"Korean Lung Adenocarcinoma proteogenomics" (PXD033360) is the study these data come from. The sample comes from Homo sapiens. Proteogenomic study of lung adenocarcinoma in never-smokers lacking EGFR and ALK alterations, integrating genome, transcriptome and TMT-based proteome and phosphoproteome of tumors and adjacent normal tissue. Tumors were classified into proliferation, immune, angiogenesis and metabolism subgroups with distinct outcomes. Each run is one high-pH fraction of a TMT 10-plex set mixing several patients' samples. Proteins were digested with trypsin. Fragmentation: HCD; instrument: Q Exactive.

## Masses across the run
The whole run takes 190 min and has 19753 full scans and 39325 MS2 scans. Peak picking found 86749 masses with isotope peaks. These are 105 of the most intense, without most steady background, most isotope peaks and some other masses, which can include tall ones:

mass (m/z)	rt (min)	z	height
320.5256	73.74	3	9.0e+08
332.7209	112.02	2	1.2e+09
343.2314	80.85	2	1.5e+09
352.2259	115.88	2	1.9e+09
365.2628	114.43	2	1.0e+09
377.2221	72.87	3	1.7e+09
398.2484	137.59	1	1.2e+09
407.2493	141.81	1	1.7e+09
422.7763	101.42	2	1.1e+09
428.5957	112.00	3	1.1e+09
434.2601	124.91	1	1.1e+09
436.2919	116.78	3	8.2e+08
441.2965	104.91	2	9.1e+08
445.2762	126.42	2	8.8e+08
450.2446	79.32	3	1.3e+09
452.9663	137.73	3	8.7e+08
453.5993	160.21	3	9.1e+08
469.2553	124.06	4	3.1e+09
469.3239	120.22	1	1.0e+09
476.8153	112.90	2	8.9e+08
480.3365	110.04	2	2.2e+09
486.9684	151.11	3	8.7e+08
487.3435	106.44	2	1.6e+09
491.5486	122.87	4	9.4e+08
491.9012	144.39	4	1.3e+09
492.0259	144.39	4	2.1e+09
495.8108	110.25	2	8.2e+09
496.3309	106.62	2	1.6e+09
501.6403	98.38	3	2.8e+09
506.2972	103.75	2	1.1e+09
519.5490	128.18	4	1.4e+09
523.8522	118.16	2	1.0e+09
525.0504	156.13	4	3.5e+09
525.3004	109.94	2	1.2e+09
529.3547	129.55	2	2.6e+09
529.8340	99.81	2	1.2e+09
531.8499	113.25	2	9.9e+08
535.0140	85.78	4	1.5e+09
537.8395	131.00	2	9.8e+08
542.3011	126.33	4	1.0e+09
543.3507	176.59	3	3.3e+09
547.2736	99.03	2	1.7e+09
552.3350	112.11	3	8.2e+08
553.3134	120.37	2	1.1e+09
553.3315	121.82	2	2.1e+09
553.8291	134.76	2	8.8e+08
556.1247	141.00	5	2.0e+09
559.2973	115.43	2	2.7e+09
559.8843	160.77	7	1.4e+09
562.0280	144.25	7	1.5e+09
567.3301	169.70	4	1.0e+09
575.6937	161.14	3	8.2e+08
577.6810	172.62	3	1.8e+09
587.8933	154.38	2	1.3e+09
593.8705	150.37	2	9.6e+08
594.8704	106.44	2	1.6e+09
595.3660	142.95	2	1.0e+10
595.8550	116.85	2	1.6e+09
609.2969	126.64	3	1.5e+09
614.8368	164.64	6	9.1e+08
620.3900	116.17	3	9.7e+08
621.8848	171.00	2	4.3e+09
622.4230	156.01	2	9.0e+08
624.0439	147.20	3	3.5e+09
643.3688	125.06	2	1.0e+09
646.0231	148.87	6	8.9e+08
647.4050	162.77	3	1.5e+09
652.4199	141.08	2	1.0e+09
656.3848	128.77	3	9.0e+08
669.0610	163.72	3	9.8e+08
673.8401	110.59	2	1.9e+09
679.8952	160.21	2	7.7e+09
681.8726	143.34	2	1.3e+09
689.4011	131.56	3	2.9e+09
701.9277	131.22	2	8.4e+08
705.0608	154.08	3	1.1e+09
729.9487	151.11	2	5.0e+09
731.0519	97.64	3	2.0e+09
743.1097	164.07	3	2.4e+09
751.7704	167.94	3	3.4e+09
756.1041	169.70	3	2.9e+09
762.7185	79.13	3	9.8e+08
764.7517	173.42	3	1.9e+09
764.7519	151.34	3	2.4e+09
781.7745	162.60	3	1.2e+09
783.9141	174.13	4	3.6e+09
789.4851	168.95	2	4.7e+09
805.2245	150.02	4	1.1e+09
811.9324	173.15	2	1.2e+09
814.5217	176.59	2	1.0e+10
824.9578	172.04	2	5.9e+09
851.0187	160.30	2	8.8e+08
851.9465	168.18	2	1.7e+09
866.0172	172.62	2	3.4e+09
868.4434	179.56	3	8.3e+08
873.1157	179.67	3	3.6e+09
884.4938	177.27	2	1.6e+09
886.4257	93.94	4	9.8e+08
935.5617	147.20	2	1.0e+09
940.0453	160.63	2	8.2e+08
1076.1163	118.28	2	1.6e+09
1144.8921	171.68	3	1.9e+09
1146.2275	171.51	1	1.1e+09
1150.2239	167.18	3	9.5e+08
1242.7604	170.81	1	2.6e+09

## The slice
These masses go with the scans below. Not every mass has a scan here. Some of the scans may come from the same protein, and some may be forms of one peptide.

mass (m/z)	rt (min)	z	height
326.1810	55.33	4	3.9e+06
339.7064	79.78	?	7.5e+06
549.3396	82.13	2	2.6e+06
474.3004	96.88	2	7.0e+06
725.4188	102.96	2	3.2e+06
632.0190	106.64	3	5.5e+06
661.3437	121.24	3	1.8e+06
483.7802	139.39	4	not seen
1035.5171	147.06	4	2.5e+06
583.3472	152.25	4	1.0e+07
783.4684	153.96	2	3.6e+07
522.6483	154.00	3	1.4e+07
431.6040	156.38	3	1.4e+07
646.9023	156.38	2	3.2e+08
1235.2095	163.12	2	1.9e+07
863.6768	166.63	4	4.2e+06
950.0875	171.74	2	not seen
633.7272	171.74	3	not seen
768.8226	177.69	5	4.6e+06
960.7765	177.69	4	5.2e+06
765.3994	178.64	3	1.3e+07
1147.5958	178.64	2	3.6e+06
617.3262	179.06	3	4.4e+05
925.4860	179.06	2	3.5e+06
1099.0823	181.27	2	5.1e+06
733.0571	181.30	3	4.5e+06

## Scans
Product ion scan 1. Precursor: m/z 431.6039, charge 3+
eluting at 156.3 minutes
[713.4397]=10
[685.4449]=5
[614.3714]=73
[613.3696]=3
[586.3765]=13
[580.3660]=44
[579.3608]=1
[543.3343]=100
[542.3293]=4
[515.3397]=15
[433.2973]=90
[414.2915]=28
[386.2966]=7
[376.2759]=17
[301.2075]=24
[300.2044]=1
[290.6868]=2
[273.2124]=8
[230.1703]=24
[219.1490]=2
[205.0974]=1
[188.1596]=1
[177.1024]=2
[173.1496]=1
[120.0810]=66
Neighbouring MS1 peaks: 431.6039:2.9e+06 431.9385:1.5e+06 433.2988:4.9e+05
Putative peptide: (tmt)-ALEAVFGK(tmt) (confident)
From: RNA-binding motif protein, X chromosome (RBMX, P38159)
Annotated peaks: imm(F) = 120.0810; internal-FG-CO = 177.1024; internal-FG = 205.0974; cleaved tag = 230.1703; a1 = 273.2124; y3²⁺ = 290.6868; b1 = 301.2075; y1 = 376.2759; a2 = 386.2966; b2 = 414.2915; y2 = 433.2973; a3 = 515.3397; b3 = 543.3343; y3 = 580.3660; a4 = 586.3765; b4 = 614.3714; a5 = 685.4449; b5 = 713.4397

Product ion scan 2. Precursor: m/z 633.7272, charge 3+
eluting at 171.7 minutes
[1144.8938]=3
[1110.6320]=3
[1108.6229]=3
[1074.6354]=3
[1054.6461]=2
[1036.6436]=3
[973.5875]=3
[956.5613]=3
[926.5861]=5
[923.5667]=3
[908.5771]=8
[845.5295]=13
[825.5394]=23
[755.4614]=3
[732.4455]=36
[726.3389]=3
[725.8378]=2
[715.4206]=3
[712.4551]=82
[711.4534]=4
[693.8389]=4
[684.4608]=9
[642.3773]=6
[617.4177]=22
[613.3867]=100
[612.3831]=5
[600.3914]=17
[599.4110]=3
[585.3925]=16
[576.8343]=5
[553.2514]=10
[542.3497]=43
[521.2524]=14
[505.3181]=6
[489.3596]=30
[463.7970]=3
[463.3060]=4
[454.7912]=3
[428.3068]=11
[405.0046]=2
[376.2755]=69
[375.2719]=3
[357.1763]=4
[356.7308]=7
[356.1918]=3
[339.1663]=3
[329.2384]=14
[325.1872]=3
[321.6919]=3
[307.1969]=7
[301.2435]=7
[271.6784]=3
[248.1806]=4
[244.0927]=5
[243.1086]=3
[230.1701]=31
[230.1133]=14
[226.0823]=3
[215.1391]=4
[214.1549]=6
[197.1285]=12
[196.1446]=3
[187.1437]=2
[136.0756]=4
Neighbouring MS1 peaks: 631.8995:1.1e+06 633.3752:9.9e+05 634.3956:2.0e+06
Putative peptide: (tmt)-VVNAVLTQIDQIK(tmt) (confident)
From: Pachytene checkpoint protein 2 homolog (TRIP13, Q15645)
Annotated peaks: internal-LT-CO = 187.1437; internal-LT-H2O = 197.1285; internal-LT = 215.1391; internal-TQ = 230.1133; cleaved tag = 230.1701; internal-DQ = 244.0927; a1 = 301.2435; b1 = 329.2384; internal-QID = 357.1763; y1 = 376.2755; b2 = 428.3068; y2 = 489.3596; b3 = 542.3497; a4 = 585.3925; y3-H2O = 599.4110; y3-NH3 = 600.3914; b4 = 613.3867; y3 = 617.4177; a5 = 684.4608; b5 = 712.4551; y4-NH3 = 715.4206; y4 = 732.4455; b6 = 825.5394; y5 = 845.5295; b7-H2O = 908.5771; b7 = 926.5861; y6-NH3 = 956.5613; y6 = 973.5875; b8-H2O = 1036.6436; b8 = 1054.6461; y7 = 1074.6354

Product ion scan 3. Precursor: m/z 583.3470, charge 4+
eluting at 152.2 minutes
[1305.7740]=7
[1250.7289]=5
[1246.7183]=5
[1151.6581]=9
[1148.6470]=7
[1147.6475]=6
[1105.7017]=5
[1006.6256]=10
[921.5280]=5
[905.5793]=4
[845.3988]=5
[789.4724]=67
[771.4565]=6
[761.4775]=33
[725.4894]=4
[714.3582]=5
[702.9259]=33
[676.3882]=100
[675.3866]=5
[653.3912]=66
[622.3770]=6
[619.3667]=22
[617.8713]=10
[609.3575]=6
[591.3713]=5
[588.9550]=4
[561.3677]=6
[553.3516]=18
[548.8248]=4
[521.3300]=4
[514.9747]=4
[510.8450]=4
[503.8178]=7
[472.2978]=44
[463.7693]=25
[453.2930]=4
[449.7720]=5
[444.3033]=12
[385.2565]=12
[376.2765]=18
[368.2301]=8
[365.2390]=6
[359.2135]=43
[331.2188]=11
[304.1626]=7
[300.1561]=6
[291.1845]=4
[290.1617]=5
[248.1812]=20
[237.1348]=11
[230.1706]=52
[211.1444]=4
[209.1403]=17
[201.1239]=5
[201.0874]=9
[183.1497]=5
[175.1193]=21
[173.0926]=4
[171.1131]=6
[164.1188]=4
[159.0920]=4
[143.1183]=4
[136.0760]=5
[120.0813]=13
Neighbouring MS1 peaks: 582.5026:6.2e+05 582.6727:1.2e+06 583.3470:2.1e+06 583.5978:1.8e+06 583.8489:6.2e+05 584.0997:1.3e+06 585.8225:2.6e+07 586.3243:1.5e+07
Putative peptide: (tmt)-ELFGIHVAEVTYK(tmt)PLR (confident)
From: Cytosolic iron-sulfur assembly component 3 (CIAO3, Q9H6Q4)
Annotated peaks: imm(F) = 120.0813; imm(Y) = 136.0760; internal-GI-CO = 143.1183; internal-GI = 171.1131; internal-AE-CO = 173.0926; y1 = 175.1193; internal-PL-CO = 183.1497; internal-AE = 201.0874; internal-VT = 201.1239; internal-HV-CO = 209.1403; internal-PL = 211.1444; cleaved tag = 230.1706; internal-HV = 237.1348; internal-VAE = 300.1561; a1 = 331.2188; b1 = 359.2135; y3-NH3 = 368.2301; y3 = 385.2565; a2 = 444.3033; y5²⁺ = 453.2930; b6²⁺ = 463.7693; b2 = 472.2978; y6²⁺ = 503.8178; internal-YK(tmt) = 521.3300; b8²⁺ = 548.8248; y7²⁺ = 553.3516; a3 = 591.3713; y8-NH3²⁺ = 609.3575; y8²⁺ = 617.8713; b3 = 619.3667; internal-TYK(tmt) = 622.3770; y9²⁺ = 653.3912; b4 = 676.3882; y10²⁺ = 702.9259; y4-NH3 = 725.4894; a5 = 761.4775; y11²⁺ = 771.4565; b5 = 789.4724; y5 = 905.5793; y14-NH3²⁺ = 921.5280; y6 = 1006.6256; y7 = 1105.7017; y9 = 1305.7740

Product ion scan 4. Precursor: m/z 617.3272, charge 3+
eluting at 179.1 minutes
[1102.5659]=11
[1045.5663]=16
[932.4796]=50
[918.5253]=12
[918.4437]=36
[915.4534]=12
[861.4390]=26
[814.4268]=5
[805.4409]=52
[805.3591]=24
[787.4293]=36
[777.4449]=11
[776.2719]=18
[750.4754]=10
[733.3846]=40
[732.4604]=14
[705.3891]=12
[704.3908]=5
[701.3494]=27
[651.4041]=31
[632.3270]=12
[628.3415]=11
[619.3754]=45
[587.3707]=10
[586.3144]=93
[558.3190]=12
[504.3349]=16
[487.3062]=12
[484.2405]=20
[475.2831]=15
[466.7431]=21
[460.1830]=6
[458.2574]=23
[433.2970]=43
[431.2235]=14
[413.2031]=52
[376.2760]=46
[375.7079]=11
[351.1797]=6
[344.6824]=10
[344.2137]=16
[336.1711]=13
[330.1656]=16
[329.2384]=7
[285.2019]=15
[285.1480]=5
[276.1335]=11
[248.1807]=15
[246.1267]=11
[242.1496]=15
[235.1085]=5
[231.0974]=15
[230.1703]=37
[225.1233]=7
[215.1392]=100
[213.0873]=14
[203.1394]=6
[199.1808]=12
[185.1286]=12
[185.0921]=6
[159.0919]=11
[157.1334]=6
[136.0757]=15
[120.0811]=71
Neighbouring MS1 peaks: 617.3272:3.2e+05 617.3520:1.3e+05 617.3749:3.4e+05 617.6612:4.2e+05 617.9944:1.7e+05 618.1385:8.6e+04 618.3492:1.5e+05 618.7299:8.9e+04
Putative peptide: (tmt)-NNQFQALLQYADPV (confident)
From: Polypyrimidine tract-binding protein 1 (PTBP1, P26599) (or a close relative)
Annotated peaks: imm(F) = 120.0811; imm(Y) = 136.0757; y2 = 215.1392; cleaved tag = 230.1703; y3 = 330.1656; b1 = 344.2137; b2 = 458.2574; a3 = 558.3190; b3 = 586.3144; a4 = 705.3891; b4 = 733.3846; b5 = 861.4390; b6-NH3 = 915.4534; b6 = 932.4796; b7 = 1045.5663

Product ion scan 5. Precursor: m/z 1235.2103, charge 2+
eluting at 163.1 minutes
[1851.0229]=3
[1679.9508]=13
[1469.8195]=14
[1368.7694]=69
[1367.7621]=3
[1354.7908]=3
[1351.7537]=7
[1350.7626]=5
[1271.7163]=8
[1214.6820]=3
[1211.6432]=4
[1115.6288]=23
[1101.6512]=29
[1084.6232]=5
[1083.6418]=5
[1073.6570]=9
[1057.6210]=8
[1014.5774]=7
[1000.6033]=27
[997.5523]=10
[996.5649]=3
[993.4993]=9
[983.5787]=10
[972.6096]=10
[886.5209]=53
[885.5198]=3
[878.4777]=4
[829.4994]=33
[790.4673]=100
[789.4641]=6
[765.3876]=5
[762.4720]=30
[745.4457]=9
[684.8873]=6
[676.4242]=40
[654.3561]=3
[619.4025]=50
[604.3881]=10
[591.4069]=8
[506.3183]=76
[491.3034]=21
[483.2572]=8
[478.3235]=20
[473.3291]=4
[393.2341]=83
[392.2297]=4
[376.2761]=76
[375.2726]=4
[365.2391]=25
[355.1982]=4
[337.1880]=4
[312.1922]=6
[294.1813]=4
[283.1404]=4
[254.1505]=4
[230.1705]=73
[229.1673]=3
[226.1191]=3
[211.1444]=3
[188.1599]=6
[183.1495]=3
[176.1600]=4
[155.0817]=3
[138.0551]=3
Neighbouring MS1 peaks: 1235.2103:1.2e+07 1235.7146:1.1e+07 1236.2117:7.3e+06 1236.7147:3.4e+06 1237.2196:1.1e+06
Putative peptide: (tmt)-YILGNPLTPGVTQGPQIDK(tmt) (confident)
From: Aldehyde dehydrogenase 1A1 (ALDH1A1, P00352)
Annotated peaks: internal-PG = 155.0817; internal-PL-CO = 183.1495; internal-PL = 211.1444; internal-PQ = 226.1191; cleaved tag = 230.1705; internal-PGV = 254.1505; internal-QGP = 283.1404; internal-PLT-H2O = 294.1813; internal-PLT = 312.1922; internal-TPGV = 355.1982; a1 = 365.2391; y1 = 376.2761; b1 = 393.2341; a2 = 478.3235; internal-PGVTQ = 483.2572; y2 = 491.3034; b2 = 506.3183; a3 = 591.4069; y3 = 604.3881; b3 = 619.4025; b4 = 676.4242; y11²⁺ = 684.8873; a5 = 762.4720; b5 = 790.4673; y5 = 829.4994; y6 = 886.5209; a7 = 972.6096; b7-NH3 = 983.5787; y7-H2O = 996.5649; y7-NH3 = 997.5523; b7 = 1000.6033; y7 = 1014.5774; a8 = 1073.6570; b8-H2O = 1083.6418; b8-NH3 = 1084.6232; b8 = 1101.6512; y8 = 1115.6288; y10 = 1271.7163; y11-H2O = 1350.7626; y11-NH3 = 1351.7537; b11 = 1354.7908; y11 = 1368.7694; y12 = 1469.8195; y14 = 1679.9508; y16 = 1851.0229

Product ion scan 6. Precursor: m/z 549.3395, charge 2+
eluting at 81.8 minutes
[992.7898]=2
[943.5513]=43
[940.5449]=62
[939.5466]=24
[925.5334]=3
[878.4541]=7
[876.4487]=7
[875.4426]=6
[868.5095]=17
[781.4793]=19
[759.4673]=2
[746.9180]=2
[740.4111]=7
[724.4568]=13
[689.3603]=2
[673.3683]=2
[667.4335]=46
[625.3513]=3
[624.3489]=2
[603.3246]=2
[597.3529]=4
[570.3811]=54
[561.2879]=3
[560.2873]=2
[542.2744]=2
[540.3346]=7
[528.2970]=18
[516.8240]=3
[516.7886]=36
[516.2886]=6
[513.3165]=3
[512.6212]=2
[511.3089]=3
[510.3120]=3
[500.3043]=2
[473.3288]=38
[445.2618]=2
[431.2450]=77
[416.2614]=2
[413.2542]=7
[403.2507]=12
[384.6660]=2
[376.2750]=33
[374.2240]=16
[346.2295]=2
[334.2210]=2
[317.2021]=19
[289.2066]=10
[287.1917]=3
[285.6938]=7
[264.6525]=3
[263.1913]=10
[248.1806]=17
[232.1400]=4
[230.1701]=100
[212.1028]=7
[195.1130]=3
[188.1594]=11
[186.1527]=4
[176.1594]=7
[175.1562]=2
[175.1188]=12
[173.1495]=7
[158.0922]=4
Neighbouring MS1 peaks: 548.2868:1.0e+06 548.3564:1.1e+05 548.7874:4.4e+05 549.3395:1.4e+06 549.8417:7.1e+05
Putative peptide: (tmt)-SGGPPPK(tmt) (confident)
From: RNA-binding motif protein, X chromosome (RBMX, P38159) (or a close relative)
Annotated peaks: internal-PP = 195.1130; internal-GGP = 212.1028; cleaved tag = 230.1701; a1 = 289.2066; b1 = 317.2021; y4²⁺ = 334.2210; a2 = 346.2295; b2 = 374.2240; y1 = 376.2750; a3 = 403.2507; b3 = 431.2450; y2 = 473.3288; a4 = 500.3043; b4 = 528.2970; precursor-H2O²⁺ = 540.3346; y3 = 570.3811; a5 = 597.3529; b5 = 625.3513; y4 = 667.4335; y5 = 724.4568; y6 = 781.4793

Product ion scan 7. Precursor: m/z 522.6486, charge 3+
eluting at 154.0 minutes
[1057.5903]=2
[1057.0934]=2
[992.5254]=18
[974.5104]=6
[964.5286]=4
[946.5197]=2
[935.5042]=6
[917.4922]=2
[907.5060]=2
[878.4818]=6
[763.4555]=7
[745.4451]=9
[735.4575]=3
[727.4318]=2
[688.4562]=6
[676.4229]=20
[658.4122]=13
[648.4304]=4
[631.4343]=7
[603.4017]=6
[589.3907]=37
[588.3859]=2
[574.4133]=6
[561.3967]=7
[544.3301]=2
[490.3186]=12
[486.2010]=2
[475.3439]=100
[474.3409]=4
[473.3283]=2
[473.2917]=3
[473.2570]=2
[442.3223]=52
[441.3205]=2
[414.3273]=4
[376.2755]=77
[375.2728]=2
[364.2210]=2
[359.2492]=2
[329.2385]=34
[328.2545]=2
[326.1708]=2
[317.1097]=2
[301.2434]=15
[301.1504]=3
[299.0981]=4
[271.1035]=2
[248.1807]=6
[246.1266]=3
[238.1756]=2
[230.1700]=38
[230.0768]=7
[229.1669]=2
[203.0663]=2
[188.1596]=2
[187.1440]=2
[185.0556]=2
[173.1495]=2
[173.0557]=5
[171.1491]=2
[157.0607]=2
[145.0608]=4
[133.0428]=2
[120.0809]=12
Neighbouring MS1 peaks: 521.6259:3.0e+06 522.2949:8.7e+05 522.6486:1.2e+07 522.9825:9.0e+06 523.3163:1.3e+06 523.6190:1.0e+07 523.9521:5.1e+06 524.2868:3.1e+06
Putative peptide: (tmt)-VLFSSN(deam)GGVVK(tmt) (confident)
From: Polypyrimidine tract-binding protein 1 (PTBP1, P26599)
Annotated peaks: imm(F) = 120.0809; internal-N(deam)G-CO = 145.0608; internal-N(deam)G = 173.0557; internal-SN(deam)-H2O = 185.0556; internal-SN(deam) = 203.0663; internal-N(deam)GG = 230.0768; cleaved tag = 230.1700; y2²⁺ = 238.1756; a1 = 301.2434; internal-SN(deam)GG = 317.1097; b1 = 329.2385; y1-NH3 = 359.2492; y1 = 376.2755; a2 = 414.3273; b2 = 442.3223; y2 = 475.3439; a3 = 561.3967; y3 = 574.4133; b3 = 589.3907; y4 = 631.4343; a4 = 648.4304; b4-H2O = 658.4122; b4 = 676.4229; y5 = 688.4562; a5 = 735.4575; b5-H2O = 745.4451; b5 = 763.4555; b6 = 878.4818; a7 = 907.5060; b7-H2O = 917.4922; b7 = 935.5042; a8 = 964.5286; b8-H2O = 974.5104; b8 = 992.5254

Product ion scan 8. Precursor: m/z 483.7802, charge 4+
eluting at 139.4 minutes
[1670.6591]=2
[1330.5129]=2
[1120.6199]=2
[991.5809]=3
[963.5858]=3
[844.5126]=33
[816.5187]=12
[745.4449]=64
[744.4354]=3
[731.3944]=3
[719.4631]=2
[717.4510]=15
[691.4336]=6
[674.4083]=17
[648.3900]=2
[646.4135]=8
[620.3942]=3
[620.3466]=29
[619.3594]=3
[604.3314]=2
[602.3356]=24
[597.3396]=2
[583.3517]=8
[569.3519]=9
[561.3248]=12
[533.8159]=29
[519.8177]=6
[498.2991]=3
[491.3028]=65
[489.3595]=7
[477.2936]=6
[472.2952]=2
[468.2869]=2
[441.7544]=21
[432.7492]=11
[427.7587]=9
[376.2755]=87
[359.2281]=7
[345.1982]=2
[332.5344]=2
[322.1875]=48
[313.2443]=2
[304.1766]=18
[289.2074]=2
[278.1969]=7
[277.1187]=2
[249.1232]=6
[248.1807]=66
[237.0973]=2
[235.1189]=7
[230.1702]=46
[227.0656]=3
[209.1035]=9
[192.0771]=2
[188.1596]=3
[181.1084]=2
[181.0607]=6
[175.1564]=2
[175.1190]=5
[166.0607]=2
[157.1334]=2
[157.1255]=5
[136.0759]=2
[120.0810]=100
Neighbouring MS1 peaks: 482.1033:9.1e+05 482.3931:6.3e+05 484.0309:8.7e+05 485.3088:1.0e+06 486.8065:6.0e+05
Putative peptide: (tmt)-LAHPFSLAVFEDK(tmt) (confident)
From: Low-density lipoprotein receptor (LDLR, P01130)
Annotated peaks: imm(F) = 120.0810; internal-AH-CO = 181.1084; internal-AH = 209.1035; cleaved tag = 230.1702; internal-HP = 235.1189; internal-FE-CO = 249.1232; internal-FE = 277.1187; y1 = 376.2755; b6-H2O²⁺ = 432.7492; b6²⁺ = 441.7544; y2 = 491.3028; b7²⁺ = 498.2991; b8²⁺ = 533.8159; b9²⁺ = 583.3517; y3-H2O = 602.3356; y3 = 620.3466; y8-NH3 = 1120.6199

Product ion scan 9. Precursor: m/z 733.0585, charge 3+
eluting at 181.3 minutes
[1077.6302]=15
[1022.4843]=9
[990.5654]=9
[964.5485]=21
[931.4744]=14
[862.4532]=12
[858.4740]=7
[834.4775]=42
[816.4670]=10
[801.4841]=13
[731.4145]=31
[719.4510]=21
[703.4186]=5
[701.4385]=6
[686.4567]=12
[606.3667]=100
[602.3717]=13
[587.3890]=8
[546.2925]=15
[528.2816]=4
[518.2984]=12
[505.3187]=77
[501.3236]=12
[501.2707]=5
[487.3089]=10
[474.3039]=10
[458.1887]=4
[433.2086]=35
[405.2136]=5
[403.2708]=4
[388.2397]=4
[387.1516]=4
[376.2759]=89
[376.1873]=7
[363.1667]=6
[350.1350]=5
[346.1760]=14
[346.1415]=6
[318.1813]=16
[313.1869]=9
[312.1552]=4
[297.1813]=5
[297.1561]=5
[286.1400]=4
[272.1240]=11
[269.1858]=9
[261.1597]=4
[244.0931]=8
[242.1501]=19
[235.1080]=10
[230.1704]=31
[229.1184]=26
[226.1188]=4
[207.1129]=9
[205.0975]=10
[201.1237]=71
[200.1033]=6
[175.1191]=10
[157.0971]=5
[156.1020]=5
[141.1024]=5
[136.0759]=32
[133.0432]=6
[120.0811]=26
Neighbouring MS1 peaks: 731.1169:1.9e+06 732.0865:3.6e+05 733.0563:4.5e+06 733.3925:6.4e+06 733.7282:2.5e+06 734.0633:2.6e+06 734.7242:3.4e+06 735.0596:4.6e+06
Putative peptide: DIFGLLQAYADGVDLTEK(tmt) (confident)
From: Arf-GAP with SH3 domain, ANK repeat and PH domain-containing protein 2 (ASAP2, O43150)
Annotated peaks: imm(F) = 120.0811; imm(Y) = 136.0759; internal-GV = 157.0971; internal-QA = 200.1033; a2 = 201.1237; internal-FG = 205.0975; internal-AY-CO = 207.1129; b2 = 229.1184; cleaved tag = 230.1704; internal-AY = 235.1080; internal-LQ = 242.1501; internal-ADG = 244.0931; internal-IF = 261.1597; internal-DGV = 272.1240; internal-LQA = 313.1869; internal-IFG = 318.1813; internal-YAD = 350.1350; internal-QAY = 363.1667; b3 = 376.1873; y1 = 376.2759; internal-DGVD = 387.1516; a4 = 405.2136; b4 = 433.2086; y2-H2O = 487.3089; y2 = 505.3187; a5 = 518.2984; b5-H2O = 528.2816; b5 = 546.2925; y3 = 606.3667; y4-H2O = 701.4385; y4 = 719.4510; y5-H2O = 816.4670; y5 = 834.4775; b8 = 858.4740; y7 = 990.5654

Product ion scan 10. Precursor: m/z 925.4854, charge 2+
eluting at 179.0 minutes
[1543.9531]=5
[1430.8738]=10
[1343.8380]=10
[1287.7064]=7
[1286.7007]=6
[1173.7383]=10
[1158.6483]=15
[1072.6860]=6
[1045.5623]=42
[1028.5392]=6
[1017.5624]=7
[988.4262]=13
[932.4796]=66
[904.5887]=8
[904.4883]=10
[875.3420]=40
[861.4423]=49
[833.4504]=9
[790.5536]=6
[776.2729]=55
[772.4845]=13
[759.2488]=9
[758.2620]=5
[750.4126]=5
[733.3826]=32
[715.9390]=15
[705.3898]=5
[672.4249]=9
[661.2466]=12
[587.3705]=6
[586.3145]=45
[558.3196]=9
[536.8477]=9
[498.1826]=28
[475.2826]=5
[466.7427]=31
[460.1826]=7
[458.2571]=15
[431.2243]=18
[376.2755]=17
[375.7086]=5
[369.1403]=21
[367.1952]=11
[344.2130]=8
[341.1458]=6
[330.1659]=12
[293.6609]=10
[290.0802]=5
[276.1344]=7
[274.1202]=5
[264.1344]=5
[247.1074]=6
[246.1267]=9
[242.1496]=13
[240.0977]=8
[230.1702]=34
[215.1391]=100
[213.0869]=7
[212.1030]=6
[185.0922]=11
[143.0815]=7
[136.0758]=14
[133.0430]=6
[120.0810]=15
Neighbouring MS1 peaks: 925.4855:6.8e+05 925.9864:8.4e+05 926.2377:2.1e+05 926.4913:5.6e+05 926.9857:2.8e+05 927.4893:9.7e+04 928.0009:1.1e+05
Same neutral mass as scan 4, at another charge and at about the same time. Shared peaks include scan 4's b2, b3, b4, b5, b6, b7, y2 and y3.
Putative peptide: (tmt)-NNQFQALLQYADPV (confident)
From: Polypyrimidine tract-binding protein 1 (PTBP1, P26599) (or a close relative)
Annotated peaks: imm(F) = 120.0810; imm(Y) = 136.0758; internal-DP-CO = 185.0922; internal-DP = 213.0869; y2 = 215.1391; cleaved tag = 230.1702; internal-LQ = 242.1496; internal-QF = 276.1344; y3 = 330.1659; b1 = 344.2130; b2 = 458.2571; a3 = 558.3196; b3 = 586.3145; a4 = 705.3898; b4 = 733.3826; a5 = 833.4504; b5 = 861.4423; a6 = 904.4883; b6 = 932.4796; a7 = 1017.5624; b7-NH3 = 1028.5392; b7 = 1045.5623; b8 = 1158.6483; b9 = 1286.7007; b9 13C = 1287.7064

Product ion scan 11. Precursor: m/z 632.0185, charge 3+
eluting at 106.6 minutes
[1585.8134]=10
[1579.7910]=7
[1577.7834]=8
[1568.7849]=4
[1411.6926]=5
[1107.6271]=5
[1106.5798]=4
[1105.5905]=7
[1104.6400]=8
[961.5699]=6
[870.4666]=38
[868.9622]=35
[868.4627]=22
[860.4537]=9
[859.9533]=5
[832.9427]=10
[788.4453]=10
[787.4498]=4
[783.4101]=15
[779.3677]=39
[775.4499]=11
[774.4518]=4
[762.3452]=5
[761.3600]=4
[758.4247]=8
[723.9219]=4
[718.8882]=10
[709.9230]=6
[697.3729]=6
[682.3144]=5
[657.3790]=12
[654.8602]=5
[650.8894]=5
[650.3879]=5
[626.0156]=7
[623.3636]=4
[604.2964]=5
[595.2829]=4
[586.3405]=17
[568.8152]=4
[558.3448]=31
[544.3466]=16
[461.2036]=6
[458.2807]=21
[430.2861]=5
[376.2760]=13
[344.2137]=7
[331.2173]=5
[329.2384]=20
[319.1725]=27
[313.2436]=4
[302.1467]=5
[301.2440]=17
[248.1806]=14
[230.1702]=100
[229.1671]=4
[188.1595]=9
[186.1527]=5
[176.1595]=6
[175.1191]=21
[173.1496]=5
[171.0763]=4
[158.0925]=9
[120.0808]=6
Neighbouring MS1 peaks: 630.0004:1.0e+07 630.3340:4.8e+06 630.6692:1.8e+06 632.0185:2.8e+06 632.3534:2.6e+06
Putative peptide: (tmt)-VEQATK(tmt)PSFESGR (confident)
From: RNA-binding motif protein, X chromosome (RBMX, P38159)
Annotated peaks: imm(F) = 120.0808; y1-NH3 = 158.0925; y1 = 175.1191; cleaved tag = 230.1702; a1 = 301.2440; y3-NH3 = 302.1467; y3 = 319.1725; b1 = 329.2384; a2 = 430.2861; b2 = 458.2807; internal-PSFE = 461.2036; b6²⁺ = 558.3448; y8²⁺ = 568.8152; b3 = 586.3405; y5 = 595.2829; precursor-H2O³⁺ = 626.0156; b8²⁺ = 650.3879; b8²⁺ 13C = 650.8894; y10²⁺ = 654.8602; b4 = 657.3790; y6 = 682.3144; y11²⁺ = 718.8882; b9²⁺ = 723.9219; b5 = 758.4247; y7-H2O = 761.3600; y7-NH3 = 762.3452; y7 = 779.3677; y12²⁺ = 783.4101; b10²⁺ = 788.4453

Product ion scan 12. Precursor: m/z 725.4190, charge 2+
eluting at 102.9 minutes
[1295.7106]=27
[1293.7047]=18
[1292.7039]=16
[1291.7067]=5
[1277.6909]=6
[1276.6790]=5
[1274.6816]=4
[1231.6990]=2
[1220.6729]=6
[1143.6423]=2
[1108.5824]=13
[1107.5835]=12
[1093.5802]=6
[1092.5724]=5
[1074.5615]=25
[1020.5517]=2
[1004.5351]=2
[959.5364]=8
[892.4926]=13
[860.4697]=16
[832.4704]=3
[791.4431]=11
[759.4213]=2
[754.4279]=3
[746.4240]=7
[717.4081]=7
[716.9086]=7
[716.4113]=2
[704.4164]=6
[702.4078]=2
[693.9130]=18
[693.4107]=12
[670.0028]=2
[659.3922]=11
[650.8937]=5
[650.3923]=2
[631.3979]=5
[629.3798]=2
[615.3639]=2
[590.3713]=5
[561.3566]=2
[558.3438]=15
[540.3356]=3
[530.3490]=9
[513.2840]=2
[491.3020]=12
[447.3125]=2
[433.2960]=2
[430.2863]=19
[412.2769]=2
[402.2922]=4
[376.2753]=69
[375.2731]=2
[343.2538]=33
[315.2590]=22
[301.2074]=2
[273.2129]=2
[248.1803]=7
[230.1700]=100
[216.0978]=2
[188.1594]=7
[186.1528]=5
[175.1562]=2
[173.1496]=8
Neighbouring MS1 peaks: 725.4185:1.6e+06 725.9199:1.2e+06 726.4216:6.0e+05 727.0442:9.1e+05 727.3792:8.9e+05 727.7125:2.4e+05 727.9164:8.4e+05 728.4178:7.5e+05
Putative peptide: (tmt)-LSQTSNVDK(tmt) (confident)
From: Proliferating cell nuclear antigen (PCNA, P12004)
Annotated peaks: internal-SQ = 216.0978; cleaved tag = 230.1700; a1 = 315.2590; b1 = 343.2538; y1 = 376.2753; a2 = 402.2922; b2-H2O = 412.2769; b2 = 430.2863; y2 = 491.3020; a3 = 530.3490; b3-H2O = 540.3356; b3 = 558.3438; y3 = 590.3713; a4 = 631.3979; b4 = 659.3922; y4 = 704.4164; precursor-H2O²⁺ = 716.4113; precursor-NH3²⁺ = 716.9086; precursor-NH3²⁺ 13C = 717.4081; b5 = 746.4240; y5 = 791.4431; a6 = 832.4704; b6 = 860.4697; y6 = 892.4926; b7 = 959.5364; y7 = 1020.5517; b8 = 1074.5615; y8 = 1107.5835; y8 13C = 1108.5824

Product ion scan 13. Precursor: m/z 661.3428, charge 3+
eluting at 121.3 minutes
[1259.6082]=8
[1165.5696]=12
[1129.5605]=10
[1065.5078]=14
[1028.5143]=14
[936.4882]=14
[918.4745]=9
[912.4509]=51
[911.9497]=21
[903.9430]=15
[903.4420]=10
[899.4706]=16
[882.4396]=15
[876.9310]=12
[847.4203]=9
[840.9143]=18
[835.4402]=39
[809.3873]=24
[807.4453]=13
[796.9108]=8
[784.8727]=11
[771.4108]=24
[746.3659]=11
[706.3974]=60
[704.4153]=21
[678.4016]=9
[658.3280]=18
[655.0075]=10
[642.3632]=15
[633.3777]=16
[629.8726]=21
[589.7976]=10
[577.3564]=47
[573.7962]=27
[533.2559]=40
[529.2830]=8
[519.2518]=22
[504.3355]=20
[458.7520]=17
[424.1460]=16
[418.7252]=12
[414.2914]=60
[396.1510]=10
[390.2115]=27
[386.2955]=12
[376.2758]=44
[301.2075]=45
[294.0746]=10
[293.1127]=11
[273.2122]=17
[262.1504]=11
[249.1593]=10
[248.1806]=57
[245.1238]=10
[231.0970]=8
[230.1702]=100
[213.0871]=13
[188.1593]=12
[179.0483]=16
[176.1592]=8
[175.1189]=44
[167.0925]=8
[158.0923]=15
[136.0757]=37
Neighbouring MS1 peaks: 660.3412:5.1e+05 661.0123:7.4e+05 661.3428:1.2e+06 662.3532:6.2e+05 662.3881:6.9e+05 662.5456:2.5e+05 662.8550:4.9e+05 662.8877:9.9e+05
Putative peptide: (tmt)-ALYEETEQLREQSR via the M+1 peak (confident)
From: EF-hand calcium-binding domain-containing protein 4A (CRACR2B, Q8N4Y2)
Annotated peaks: imm(Y) = 136.0757; y1-NH3 = 158.0923; y1 = 175.1189; internal-ET-H2O = 213.0871; cleaved tag = 230.1702; internal-ET = 231.0970; y2-NH3 = 245.1238; y2 = 262.1504; a1 = 273.2122; internal-YE = 293.1127; b1 = 301.2075; a2 = 386.2955; y3 = 390.2115; b2 = 414.2914; y7²⁺ = 458.7520; y4 = 519.2518; y9²⁺ = 573.7962; b3 = 577.3564; precursor-H2O³⁺ = 655.0075; y5-NH3 = 658.3280; a4 = 678.4016; b4 = 706.3974; y6-NH3 = 771.4108; a5 = 807.4453; b5 = 835.4402; y13²⁺ = 840.9143; y7-NH3 = 899.4706; b6-H2O = 918.4745; b6 = 936.4882; y8-NH3 = 1028.5143; y9-NH3 = 1129.5605

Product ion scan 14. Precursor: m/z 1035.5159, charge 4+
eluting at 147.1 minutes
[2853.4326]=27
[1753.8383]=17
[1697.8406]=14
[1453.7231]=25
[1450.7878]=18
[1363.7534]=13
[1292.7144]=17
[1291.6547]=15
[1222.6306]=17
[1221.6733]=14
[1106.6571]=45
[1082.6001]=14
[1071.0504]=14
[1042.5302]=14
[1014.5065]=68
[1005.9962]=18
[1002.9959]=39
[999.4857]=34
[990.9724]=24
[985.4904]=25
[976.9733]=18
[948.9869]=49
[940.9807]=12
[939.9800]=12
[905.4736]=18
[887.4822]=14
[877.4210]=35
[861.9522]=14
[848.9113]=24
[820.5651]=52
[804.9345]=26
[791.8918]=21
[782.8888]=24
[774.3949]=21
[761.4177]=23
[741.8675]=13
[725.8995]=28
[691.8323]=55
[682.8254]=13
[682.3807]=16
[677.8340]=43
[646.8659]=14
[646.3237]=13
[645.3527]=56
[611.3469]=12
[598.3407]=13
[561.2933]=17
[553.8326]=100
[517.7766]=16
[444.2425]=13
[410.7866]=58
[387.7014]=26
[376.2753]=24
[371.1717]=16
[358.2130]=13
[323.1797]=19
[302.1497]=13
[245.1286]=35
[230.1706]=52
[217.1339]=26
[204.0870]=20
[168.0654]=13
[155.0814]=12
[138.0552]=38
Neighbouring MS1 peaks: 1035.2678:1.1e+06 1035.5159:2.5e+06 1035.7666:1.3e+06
Putative peptide: (tmt)-RGSDELFSTC(cam)VTNGPFIMSSNSASAAN(deam)GNDSK(tmt)K(tmt) via the M+1 peak (fairly confident)
From: Polypyrimidine tract-binding protein 1 (PTBP1, P26599)
Annotated peaks: internal-GP = 155.0814; internal-PF-CO = 217.1339; cleaved tag = 230.1706; internal-PF = 245.1286; internal-GPF = 302.1497; b4²⁺ = 323.1797; internal-PFI = 358.2130; y1 = 376.2753; b5²⁺ = 387.7014; y3²⁺ = 410.7866; b6²⁺ = 444.2425; b7²⁺ = 517.7766; y6²⁺ = 553.8326; b8²⁺ = 561.2933; y7²⁺ = 611.3469; b4 = 645.3527; y8²⁺ = 646.8659; y9²⁺ = 682.3807; b10-H2O²⁺ = 682.8254; b10²⁺ = 691.8323; y10²⁺ = 725.8995; y11²⁺ = 761.4177; b5 = 774.3949; b12-H2O²⁺ = 782.8888; b12²⁺ = 791.8918; y12²⁺ = 804.9345; y3 = 820.5651; b13²⁺ = 848.9113; y13²⁺ = 861.9522; b14²⁺ = 877.4210; b6 = 887.4822; y14²⁺ = 905.4736; y15-H2O²⁺ = 939.9800; y15²⁺ = 948.9869; b16-NH3²⁺ = 990.9724; b16²⁺ = 999.4857; y16-NH3²⁺ = 1005.9962; y16²⁺ = 1014.5065; y17²⁺ = 1071.0504; y6 = 1106.6571; y7 = 1221.6733; b9 = 1222.6306; y8 = 1292.7144; y9 = 1363.7534; y10 = 1450.7878; b14 = 1753.8383

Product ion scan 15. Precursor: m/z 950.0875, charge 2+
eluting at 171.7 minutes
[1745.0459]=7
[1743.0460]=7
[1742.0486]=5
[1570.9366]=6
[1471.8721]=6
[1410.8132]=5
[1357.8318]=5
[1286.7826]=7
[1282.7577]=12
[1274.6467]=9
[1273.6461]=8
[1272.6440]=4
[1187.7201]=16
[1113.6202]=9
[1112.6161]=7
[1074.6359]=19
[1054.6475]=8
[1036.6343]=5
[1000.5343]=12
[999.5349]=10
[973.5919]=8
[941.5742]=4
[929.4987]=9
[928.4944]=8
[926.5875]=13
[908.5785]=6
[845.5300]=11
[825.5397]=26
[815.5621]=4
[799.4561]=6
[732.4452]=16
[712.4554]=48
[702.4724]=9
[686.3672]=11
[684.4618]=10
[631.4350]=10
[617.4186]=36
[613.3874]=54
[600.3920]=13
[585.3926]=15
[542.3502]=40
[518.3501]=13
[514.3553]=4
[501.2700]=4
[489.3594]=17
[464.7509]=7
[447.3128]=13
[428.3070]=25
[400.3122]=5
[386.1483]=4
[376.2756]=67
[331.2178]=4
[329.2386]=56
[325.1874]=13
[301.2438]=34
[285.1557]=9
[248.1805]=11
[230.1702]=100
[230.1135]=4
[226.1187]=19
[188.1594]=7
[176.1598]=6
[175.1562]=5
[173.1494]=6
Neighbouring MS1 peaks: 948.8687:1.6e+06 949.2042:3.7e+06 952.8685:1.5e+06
Same neutral mass as scan 2, in a different charge state and at about the same time. Recurring here: that scan's b8, y1, y2, y3, y4, y5, y6 and y7.
Putative peptide: (tmt)-VVNAVLTQIDQIK(tmt) (confident)
From: Pachytene checkpoint protein 2 homolog (TRIP13, Q15645)
Annotated peaks: internal-TQ = 230.1135; cleaved tag = 230.1702; internal-VNA = 285.1557; a1 = 301.2438; b1 = 329.2386; y1 = 376.2756; a2 = 400.3122; b2 = 428.3070; y2 = 489.3594; a3 = 514.3553; b3 = 542.3502; a4 = 585.3926; y3-NH3 = 600.3920; b4 = 613.3874; y3 = 617.4186; a5 = 684.4618; b5 = 712.4554; y4 = 732.4452; b6 = 825.5397; y5 = 845.5300; b7-H2O = 908.5785; b7 = 926.5875; precursor-NH3²⁺ = 941.5742; y6 = 973.5919; b8-H2O = 1036.6343; b8 = 1054.6475; y7 = 1074.6359; y8 = 1187.7201; b10 = 1282.7577; y9 = 1286.7826; y10 = 1357.8318; b11 = 1410.8132; y11 = 1471.8721; y12 = 1570.9366

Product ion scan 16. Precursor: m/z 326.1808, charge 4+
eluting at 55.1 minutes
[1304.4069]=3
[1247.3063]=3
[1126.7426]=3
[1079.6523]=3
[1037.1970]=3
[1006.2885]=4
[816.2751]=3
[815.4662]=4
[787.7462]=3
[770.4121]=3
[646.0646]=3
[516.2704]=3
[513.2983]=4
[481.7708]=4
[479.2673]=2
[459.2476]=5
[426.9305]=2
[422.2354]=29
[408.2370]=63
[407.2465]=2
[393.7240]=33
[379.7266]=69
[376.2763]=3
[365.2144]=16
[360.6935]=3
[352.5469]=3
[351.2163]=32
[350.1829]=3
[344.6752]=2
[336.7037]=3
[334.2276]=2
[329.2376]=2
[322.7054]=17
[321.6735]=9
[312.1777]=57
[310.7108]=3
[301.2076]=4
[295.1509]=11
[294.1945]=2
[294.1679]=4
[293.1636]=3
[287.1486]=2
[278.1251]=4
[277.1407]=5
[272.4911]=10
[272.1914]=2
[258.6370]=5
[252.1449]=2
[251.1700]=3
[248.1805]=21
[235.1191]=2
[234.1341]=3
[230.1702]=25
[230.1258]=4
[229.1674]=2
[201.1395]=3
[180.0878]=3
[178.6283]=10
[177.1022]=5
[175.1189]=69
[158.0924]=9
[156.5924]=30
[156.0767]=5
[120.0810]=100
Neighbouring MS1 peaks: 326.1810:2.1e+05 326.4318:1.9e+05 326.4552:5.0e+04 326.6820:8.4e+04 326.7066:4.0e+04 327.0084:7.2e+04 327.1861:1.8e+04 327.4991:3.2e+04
Putative peptide: (tmt)-SR(me2)GGGGGGFHR (leaning)
From: Splicing factor, proline- and glutamine-rich (SFPQ, P23246), if the peptide is right
Annotated peaks: imm(F) = 120.0810; y2²⁺ = 156.5924; y1-NH3 = 158.0924; y1 = 175.1189; y3²⁺ = 230.1258; cleaved tag = 230.1702; b2²⁺ = 251.1700; y4²⁺ = 258.6370; y5²⁺ = 287.1486; y2-H2O = 294.1679; y2-NH3 = 295.1509; y2 = 312.1777; b5²⁺ = 336.7037; b6²⁺ = 365.2144; b7²⁺ = 393.7240; b8²⁺ = 422.2354; y3 = 459.2476; y4 = 516.2704

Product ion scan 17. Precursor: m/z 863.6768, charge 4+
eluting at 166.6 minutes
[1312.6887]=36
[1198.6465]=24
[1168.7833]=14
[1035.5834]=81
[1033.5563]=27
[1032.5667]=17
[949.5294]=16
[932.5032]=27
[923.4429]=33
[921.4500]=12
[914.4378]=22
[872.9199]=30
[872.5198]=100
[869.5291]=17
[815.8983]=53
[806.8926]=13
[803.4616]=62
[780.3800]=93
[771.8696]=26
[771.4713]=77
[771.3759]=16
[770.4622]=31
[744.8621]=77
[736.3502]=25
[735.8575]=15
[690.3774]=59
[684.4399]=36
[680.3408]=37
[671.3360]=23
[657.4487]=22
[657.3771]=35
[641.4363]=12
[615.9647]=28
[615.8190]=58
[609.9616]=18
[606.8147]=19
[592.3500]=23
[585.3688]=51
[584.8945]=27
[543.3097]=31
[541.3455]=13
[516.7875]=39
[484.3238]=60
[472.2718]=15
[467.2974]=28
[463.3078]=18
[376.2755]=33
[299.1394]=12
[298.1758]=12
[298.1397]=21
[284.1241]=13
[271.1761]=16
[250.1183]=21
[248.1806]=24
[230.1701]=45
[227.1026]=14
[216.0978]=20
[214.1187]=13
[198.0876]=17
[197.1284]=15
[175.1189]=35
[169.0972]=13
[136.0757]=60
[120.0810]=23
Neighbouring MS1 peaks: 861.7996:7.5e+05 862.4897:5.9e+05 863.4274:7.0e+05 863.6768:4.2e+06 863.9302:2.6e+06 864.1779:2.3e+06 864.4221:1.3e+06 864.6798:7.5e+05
Putative peptide: (tmt)-NQAFIEM(ox)NTEEAANTMVNYYTSVTPVLR (leaning); alternatively (tmt)-NQAFIEMNTEEAANTM(ox)VNYYTSVTPVLR (doubtful)
The doubt is over which residue is modified.
From: Polypyrimidine tract-binding protein 1 (PTBP1, P26599)
Annotated peaks (best match): imm(F) = 120.0810; imm(Y) = 136.0757; y1 = 175.1189; internal-PV = 197.1284; internal-NT-H2O = 198.0876; internal-VN = 214.1187; internal-NT = 216.0978; cleaved tag = 230.1701; y2-NH3 = 271.1761; internal-VTP = 298.1758; y4-NH3 = 467.2974; b2 = 472.2718; y4 = 484.3238; b3 = 543.3097; y5 = 585.3688; y6 = 684.4399; b4 = 690.3774; y7 = 771.4713; b5 = 803.4616; y8 = 872.5198; b6 = 932.5032; y9 = 1035.5834; y10 = 1198.6465; y11 = 1312.6887

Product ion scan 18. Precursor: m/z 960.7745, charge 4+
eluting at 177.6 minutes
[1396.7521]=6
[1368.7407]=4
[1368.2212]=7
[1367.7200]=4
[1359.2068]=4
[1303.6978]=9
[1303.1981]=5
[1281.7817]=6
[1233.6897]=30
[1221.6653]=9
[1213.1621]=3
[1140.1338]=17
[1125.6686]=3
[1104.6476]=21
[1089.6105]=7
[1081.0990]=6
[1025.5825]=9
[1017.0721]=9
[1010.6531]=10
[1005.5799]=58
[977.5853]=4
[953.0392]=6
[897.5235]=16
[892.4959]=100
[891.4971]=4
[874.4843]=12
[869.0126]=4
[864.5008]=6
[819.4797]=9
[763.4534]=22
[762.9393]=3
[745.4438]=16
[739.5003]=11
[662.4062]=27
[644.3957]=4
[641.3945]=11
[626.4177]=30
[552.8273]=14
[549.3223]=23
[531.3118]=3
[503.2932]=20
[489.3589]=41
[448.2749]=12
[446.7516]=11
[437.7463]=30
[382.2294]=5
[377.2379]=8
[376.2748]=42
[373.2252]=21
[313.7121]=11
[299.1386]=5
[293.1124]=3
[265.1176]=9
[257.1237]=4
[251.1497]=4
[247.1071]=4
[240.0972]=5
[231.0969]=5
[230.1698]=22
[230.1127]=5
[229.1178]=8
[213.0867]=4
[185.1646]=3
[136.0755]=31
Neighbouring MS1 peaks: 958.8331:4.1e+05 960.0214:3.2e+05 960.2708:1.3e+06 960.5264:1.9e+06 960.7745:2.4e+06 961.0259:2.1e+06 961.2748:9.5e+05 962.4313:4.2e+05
Putative peptide: (tmt)-FATLTELVEYYTQQQGVLQDRDGTIIHLK(tmt) via the M+2 peak (confident)
From: Tyrosine-protein phosphatase non-receptor type 6 (PTPN6, P29350)
Annotated peaks: imm(Y) = 136.0755; internal-TE-H2O = 213.0867; internal-VE = 229.1178; internal-TQ = 230.1127; cleaved tag = 230.1698; internal-TE = 231.0969; internal-YT-H2O = 247.1071; internal-IH = 251.1497; internal-QQ = 257.1237; internal-YT = 265.1176; internal-EY = 293.1124; y3²⁺ = 313.7121; y1 = 376.2748; b1 = 377.2379; b2 = 448.2749; y2 = 489.3589; b3-H2O = 531.3118; b3 = 549.3223; y3 = 626.4177; y9²⁺ = 641.3945; b4-H2O = 644.3957; b4 = 662.4062; y4 = 739.5003; b5-H2O = 745.4438; y11²⁺ = 762.9393; b5 = 763.4534; y12²⁺ = 819.4797; a6 = 864.5008; y13²⁺ = 869.0126; b6-H2O = 874.4843; b6 = 892.4959; y14²⁺ = 897.5235; y15-NH3²⁺ = 953.0392; a7 = 977.5853; b7 = 1005.5799; y7 = 1010.6531; y16-NH3²⁺ = 1017.0721; y16²⁺ = 1025.5825; y17-NH3²⁺ = 1081.0990; y17²⁺ = 1089.6105; b8 = 1104.6476; y18²⁺ = 1140.1338; y19-NH3²⁺ = 1213.1621; y19²⁺ = 1221.6653; b9 = 1233.6897; y9 = 1281.7817; y20²⁺ = 1303.1981; y20²⁺ 13C = 1303.6978; y21-NH3²⁺ = 1359.2068; y21²⁺ = 1367.7200; y21²⁺ 13C = 1368.2212; b10 = 1396.7521

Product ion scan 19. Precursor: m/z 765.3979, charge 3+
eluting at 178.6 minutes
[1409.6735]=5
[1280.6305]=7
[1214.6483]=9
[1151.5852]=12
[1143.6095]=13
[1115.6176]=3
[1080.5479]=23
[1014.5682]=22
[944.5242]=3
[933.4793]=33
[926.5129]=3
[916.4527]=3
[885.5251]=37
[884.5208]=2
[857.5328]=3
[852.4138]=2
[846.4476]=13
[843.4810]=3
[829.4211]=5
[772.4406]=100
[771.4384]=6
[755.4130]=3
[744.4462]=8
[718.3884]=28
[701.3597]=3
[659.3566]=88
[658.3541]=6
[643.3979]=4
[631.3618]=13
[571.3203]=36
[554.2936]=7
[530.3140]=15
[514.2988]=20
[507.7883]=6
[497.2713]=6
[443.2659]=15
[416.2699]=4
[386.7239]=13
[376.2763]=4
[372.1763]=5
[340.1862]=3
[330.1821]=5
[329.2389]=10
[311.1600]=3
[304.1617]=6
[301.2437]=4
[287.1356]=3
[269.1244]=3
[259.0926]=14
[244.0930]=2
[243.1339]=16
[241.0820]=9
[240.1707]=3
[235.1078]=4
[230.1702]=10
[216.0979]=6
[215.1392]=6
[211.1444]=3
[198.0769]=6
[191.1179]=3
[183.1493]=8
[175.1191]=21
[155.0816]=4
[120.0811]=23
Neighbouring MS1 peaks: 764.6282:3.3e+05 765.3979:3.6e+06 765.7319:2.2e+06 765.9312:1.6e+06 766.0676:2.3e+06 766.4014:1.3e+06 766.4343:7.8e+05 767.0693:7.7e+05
Putative peptide: (tmt)-VSNELLEEAFSQFGPIER (confident)
From: Splicing factor, proline- and glutamine-rich (SFPQ, P23246)
Annotated peaks: imm(F) = 120.0811; internal-GP = 155.0816; y1 = 175.1191; internal-PI-CO = 183.1493; internal-PI = 211.1444; internal-EL-CO = 215.1392; internal-SQ = 216.0979; cleaved tag = 230.1702; internal-FS = 235.1078; internal-EE-H2O = 241.0820; internal-EL = 243.1339; internal-NE = 244.0930; internal-EE = 259.0926; y2-NH3 = 287.1356; a1 = 301.2437; y2 = 304.1617; b1 = 329.2389; internal-PIE = 340.1862; internal-LEE = 372.1763; b2 = 416.2699; y4-NH3 = 497.2713; y4 = 514.2988; b3 = 530.3140; y5-NH3 = 554.2936; y5 = 571.3203; a4 = 631.3618; b4 = 659.3566; y6-NH3 = 701.3597; y6 = 718.3884; a5 = 744.4462; b5-NH3 = 755.4130; b5 = 772.4406; y7-NH3 = 829.4211; y7 = 846.4476; a6 = 857.5328; b6 = 885.5251; y8-NH3 = 916.4527; y8 = 933.4793; b7 = 1014.5682; y9 = 1080.5479; a8 = 1115.6176; b8 = 1143.6095; y10 = 1151.5852; b9 = 1214.6483; y11 = 1280.6305; y12 = 1409.6735

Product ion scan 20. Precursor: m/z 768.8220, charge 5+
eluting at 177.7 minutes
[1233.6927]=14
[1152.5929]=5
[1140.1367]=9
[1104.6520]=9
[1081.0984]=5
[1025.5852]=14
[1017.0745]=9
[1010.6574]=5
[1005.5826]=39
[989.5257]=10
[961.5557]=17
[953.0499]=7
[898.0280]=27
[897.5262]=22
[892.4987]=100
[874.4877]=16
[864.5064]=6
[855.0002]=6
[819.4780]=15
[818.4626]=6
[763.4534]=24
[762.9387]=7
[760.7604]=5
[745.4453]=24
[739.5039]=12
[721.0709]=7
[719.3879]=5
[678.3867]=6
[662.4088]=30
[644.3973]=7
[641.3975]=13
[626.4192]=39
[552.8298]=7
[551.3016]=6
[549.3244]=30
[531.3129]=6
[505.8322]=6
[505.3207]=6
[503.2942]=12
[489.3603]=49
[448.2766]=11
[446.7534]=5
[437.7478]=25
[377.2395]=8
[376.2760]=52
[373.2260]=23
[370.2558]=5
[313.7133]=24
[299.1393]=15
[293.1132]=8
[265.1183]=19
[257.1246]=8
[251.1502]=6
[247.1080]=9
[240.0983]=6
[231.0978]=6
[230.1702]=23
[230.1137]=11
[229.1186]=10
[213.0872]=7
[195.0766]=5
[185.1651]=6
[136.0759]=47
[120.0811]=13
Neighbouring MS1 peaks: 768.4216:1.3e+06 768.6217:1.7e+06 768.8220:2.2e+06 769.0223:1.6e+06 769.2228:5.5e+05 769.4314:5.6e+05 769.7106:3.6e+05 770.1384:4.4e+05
Putative peptide: (tmt)-FATLTELVEYYTQQQGVLQDRDGTIIHLK(tmt) via the M+2 peak (confident)
From: Tyrosine-protein phosphatase non-receptor type 6 (PTPN6, P29350)
Annotated peaks: imm(F) = 120.0811; imm(Y) = 136.0759; internal-TE-H2O = 213.0872; internal-VE = 229.1186; internal-TQ = 230.1137; cleaved tag = 230.1702; internal-TE = 231.0978; internal-YT-H2O = 247.1080; internal-IH = 251.1502; internal-QQ = 257.1246; internal-YT = 265.1183; internal-EY = 293.1132; y3²⁺ = 313.7133; y4²⁺ = 370.2558; y1 = 376.2760; b1 = 377.2395; b2 = 448.2766; y2 = 489.3603; y7²⁺ = 505.8322; b3-H2O = 531.3129; b3 = 549.3244; y3 = 626.4192; y9²⁺ = 641.3975; b4-H2O = 644.3973; b4 = 662.4088; y4 = 739.5039; b5-H2O = 745.4453; y11²⁺ = 762.9387; b5 = 763.4534; y12²⁺ = 819.4780; a6 = 864.5064; b6-H2O = 874.4877; b6 = 892.4987; y14²⁺ = 897.5262; y14²⁺ 13C = 898.0280; y15-NH3²⁺ = 953.0499; y15²⁺ = 961.5557; b7 = 1005.5826; y7 = 1010.6574; y16-NH3²⁺ = 1017.0745; y16²⁺ = 1025.5852; y17-NH3²⁺ = 1081.0984; b8 = 1104.6520; y18²⁺ = 1140.1367; b9 = 1233.6927

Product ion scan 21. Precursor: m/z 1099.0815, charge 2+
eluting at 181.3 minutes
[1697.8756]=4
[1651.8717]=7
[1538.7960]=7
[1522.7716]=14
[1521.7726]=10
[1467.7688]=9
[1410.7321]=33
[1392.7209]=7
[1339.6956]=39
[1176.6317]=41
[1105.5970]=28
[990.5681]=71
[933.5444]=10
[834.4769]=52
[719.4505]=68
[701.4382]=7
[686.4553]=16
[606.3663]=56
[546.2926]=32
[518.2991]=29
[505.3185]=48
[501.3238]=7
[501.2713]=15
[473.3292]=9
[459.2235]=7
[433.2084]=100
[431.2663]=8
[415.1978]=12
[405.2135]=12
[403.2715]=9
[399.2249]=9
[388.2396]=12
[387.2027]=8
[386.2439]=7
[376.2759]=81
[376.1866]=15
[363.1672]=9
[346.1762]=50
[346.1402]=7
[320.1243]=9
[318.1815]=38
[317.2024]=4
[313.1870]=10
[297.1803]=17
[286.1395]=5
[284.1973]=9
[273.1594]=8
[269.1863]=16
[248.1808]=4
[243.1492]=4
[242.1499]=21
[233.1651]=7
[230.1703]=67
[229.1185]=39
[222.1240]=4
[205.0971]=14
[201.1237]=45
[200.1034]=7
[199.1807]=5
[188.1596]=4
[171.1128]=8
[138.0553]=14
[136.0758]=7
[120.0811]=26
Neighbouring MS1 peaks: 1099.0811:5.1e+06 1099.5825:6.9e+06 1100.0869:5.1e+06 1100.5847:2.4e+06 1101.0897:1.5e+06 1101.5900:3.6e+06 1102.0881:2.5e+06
Same neutral mass as scan 9, in a different charge state and at about the same time. Shared peaks include scan 9's b4, b5, y1, y2, y3, y4, y5 and y7.
Putative peptide: DIFGLLQAYADGVDLTEK(tmt) (confident)
From: Arf-GAP with SH3 domain, ANK repeat and PH domain-containing protein 2 (ASAP2, O43150)
Annotated peaks: imm(F) = 120.0811; imm(Y) = 136.0758; internal-GL = 171.1128; internal-QA = 200.1034; a2 = 201.1237; internal-FG = 205.0971; b2 = 229.1185; cleaved tag = 230.1703; internal-LQ = 242.1499; internal-GLL = 284.1973; internal-LQA = 313.1870; internal-IFG = 318.1815; internal-QAY = 363.1672; b3 = 376.1866; y1 = 376.2759; a4 = 405.2135; b4-H2O = 415.1978; internal-IFGL = 431.2663; b4 = 433.2084; y2 = 505.3185; a5 = 518.2991; b5 = 546.2926; y3 = 606.3663; y4-H2O = 701.4382; y4 = 719.4505; y5 = 834.4769; y6 = 933.5444; y7 = 990.5681; y8 = 1105.5970; y9 = 1176.6317; y10 = 1339.6956; y11-H2O = 1392.7209; y11 = 1410.7321; y12-NH3 = 1521.7726; y12-NH3 13C = 1522.7716; y12 = 1538.7960; y13 = 1651.8717

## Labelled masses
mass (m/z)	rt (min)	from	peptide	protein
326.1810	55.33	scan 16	(tmt)-SR(me2)GGGGGGFHR (uncertain)	SFPQ, if the peptide is right
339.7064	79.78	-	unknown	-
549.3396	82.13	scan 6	(tmt)-SGGPPPK(tmt)	RBMX (or a close relative)
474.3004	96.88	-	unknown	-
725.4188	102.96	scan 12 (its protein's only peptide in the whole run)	(tmt)-LSQTSNVDK(tmt)	PCNA (rests on one peptide)
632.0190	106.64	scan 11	(tmt)-VEQATK(tmt)PSFESGR	RBMX
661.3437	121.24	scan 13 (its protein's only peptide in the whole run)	(tmt)-ALYEETEQLREQSR via the M+1 peak	CRACR2B (rests on one peptide)
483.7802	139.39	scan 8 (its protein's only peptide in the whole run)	(tmt)-LAHPFSLAVFEDK(tmt)	LDLR (rests on one peptide)
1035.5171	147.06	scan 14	(tmt)-RGSDELFSTC(cam)VTNGPFIMSSNSASAAN(deam)GNDSK(tmt)K(tmt) via the M+1 peak	PTBP1
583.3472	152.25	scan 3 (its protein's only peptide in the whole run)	(tmt)-ELFGIHVAEVTYK(tmt)PLR	CIAO3 (rests on one peptide)
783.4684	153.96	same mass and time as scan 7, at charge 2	(tmt)-VLFSSN(deam)GGVVK(tmt)	PTBP1
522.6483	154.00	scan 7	(tmt)-VLFSSN(deam)GGVVK(tmt)	PTBP1
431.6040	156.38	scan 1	(tmt)-ALEAVFGK(tmt)	RBMX
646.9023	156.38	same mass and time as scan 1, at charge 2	(tmt)-ALEAVFGK(tmt)	RBMX
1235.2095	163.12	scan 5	(tmt)-YILGNPLTPGVTQGPQIDK(tmt)	ALDH1A1
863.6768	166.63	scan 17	(tmt)-NQAFIEM(ox)NTEEAANTMVNYYTSVTPVLR (site uncertain)	PTBP1
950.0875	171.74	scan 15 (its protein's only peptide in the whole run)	(tmt)-VVNAVLTQIDQIK(tmt)	TRIP13 (rests on one peptide)
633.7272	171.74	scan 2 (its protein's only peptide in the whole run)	(tmt)-VVNAVLTQIDQIK(tmt)	TRIP13 (rests on one peptide)
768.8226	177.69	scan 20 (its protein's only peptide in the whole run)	(tmt)-FATLTELVEYYTQQQGVLQDRDGTIIHLK(tmt) via the M+2 peak	PTPN6 (rests on one peptide)
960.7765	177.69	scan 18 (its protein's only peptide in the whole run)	(tmt)-FATLTELVEYYTQQQGVLQDRDGTIIHLK(tmt) via the M+2 peak	PTPN6 (rests on one peptide)
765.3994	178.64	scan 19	(tmt)-VSNELLEEAFSQFGPIER	SFPQ
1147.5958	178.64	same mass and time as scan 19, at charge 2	(tmt)-VSNELLEEAFSQFGPIER	SFPQ
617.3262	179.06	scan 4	(tmt)-NNQFQALLQYADPV	PTBP1 (or a close relative)
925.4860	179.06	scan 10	(tmt)-NNQFQALLQYADPV	PTBP1 (or a close relative)
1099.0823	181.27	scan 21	DIFGLLQAYADGVDLTEK(tmt)	ASAP2
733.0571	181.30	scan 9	DIFGLLQAYADGVDLTEK(tmt)	ASAP2

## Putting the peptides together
- Scans 1, 6 and 11: 3 peptides of RNA-binding motif protein, X chromosome (RBMX, P38159). These scans cover residues 23-30, 81-93 and 157-163 of its 391 residues. 1 of the peptides could also come from a close relative.
- Scans 4, 7, 10, 14 and 17: 4 peptides of Polypyrimidine tract-binding protein 1 (PTBP1, P26599). These scans cover residues 14-46, 95-122, 219-232 and 498-508 of its 557 residues. 1 of the peptides could also come from a close relative.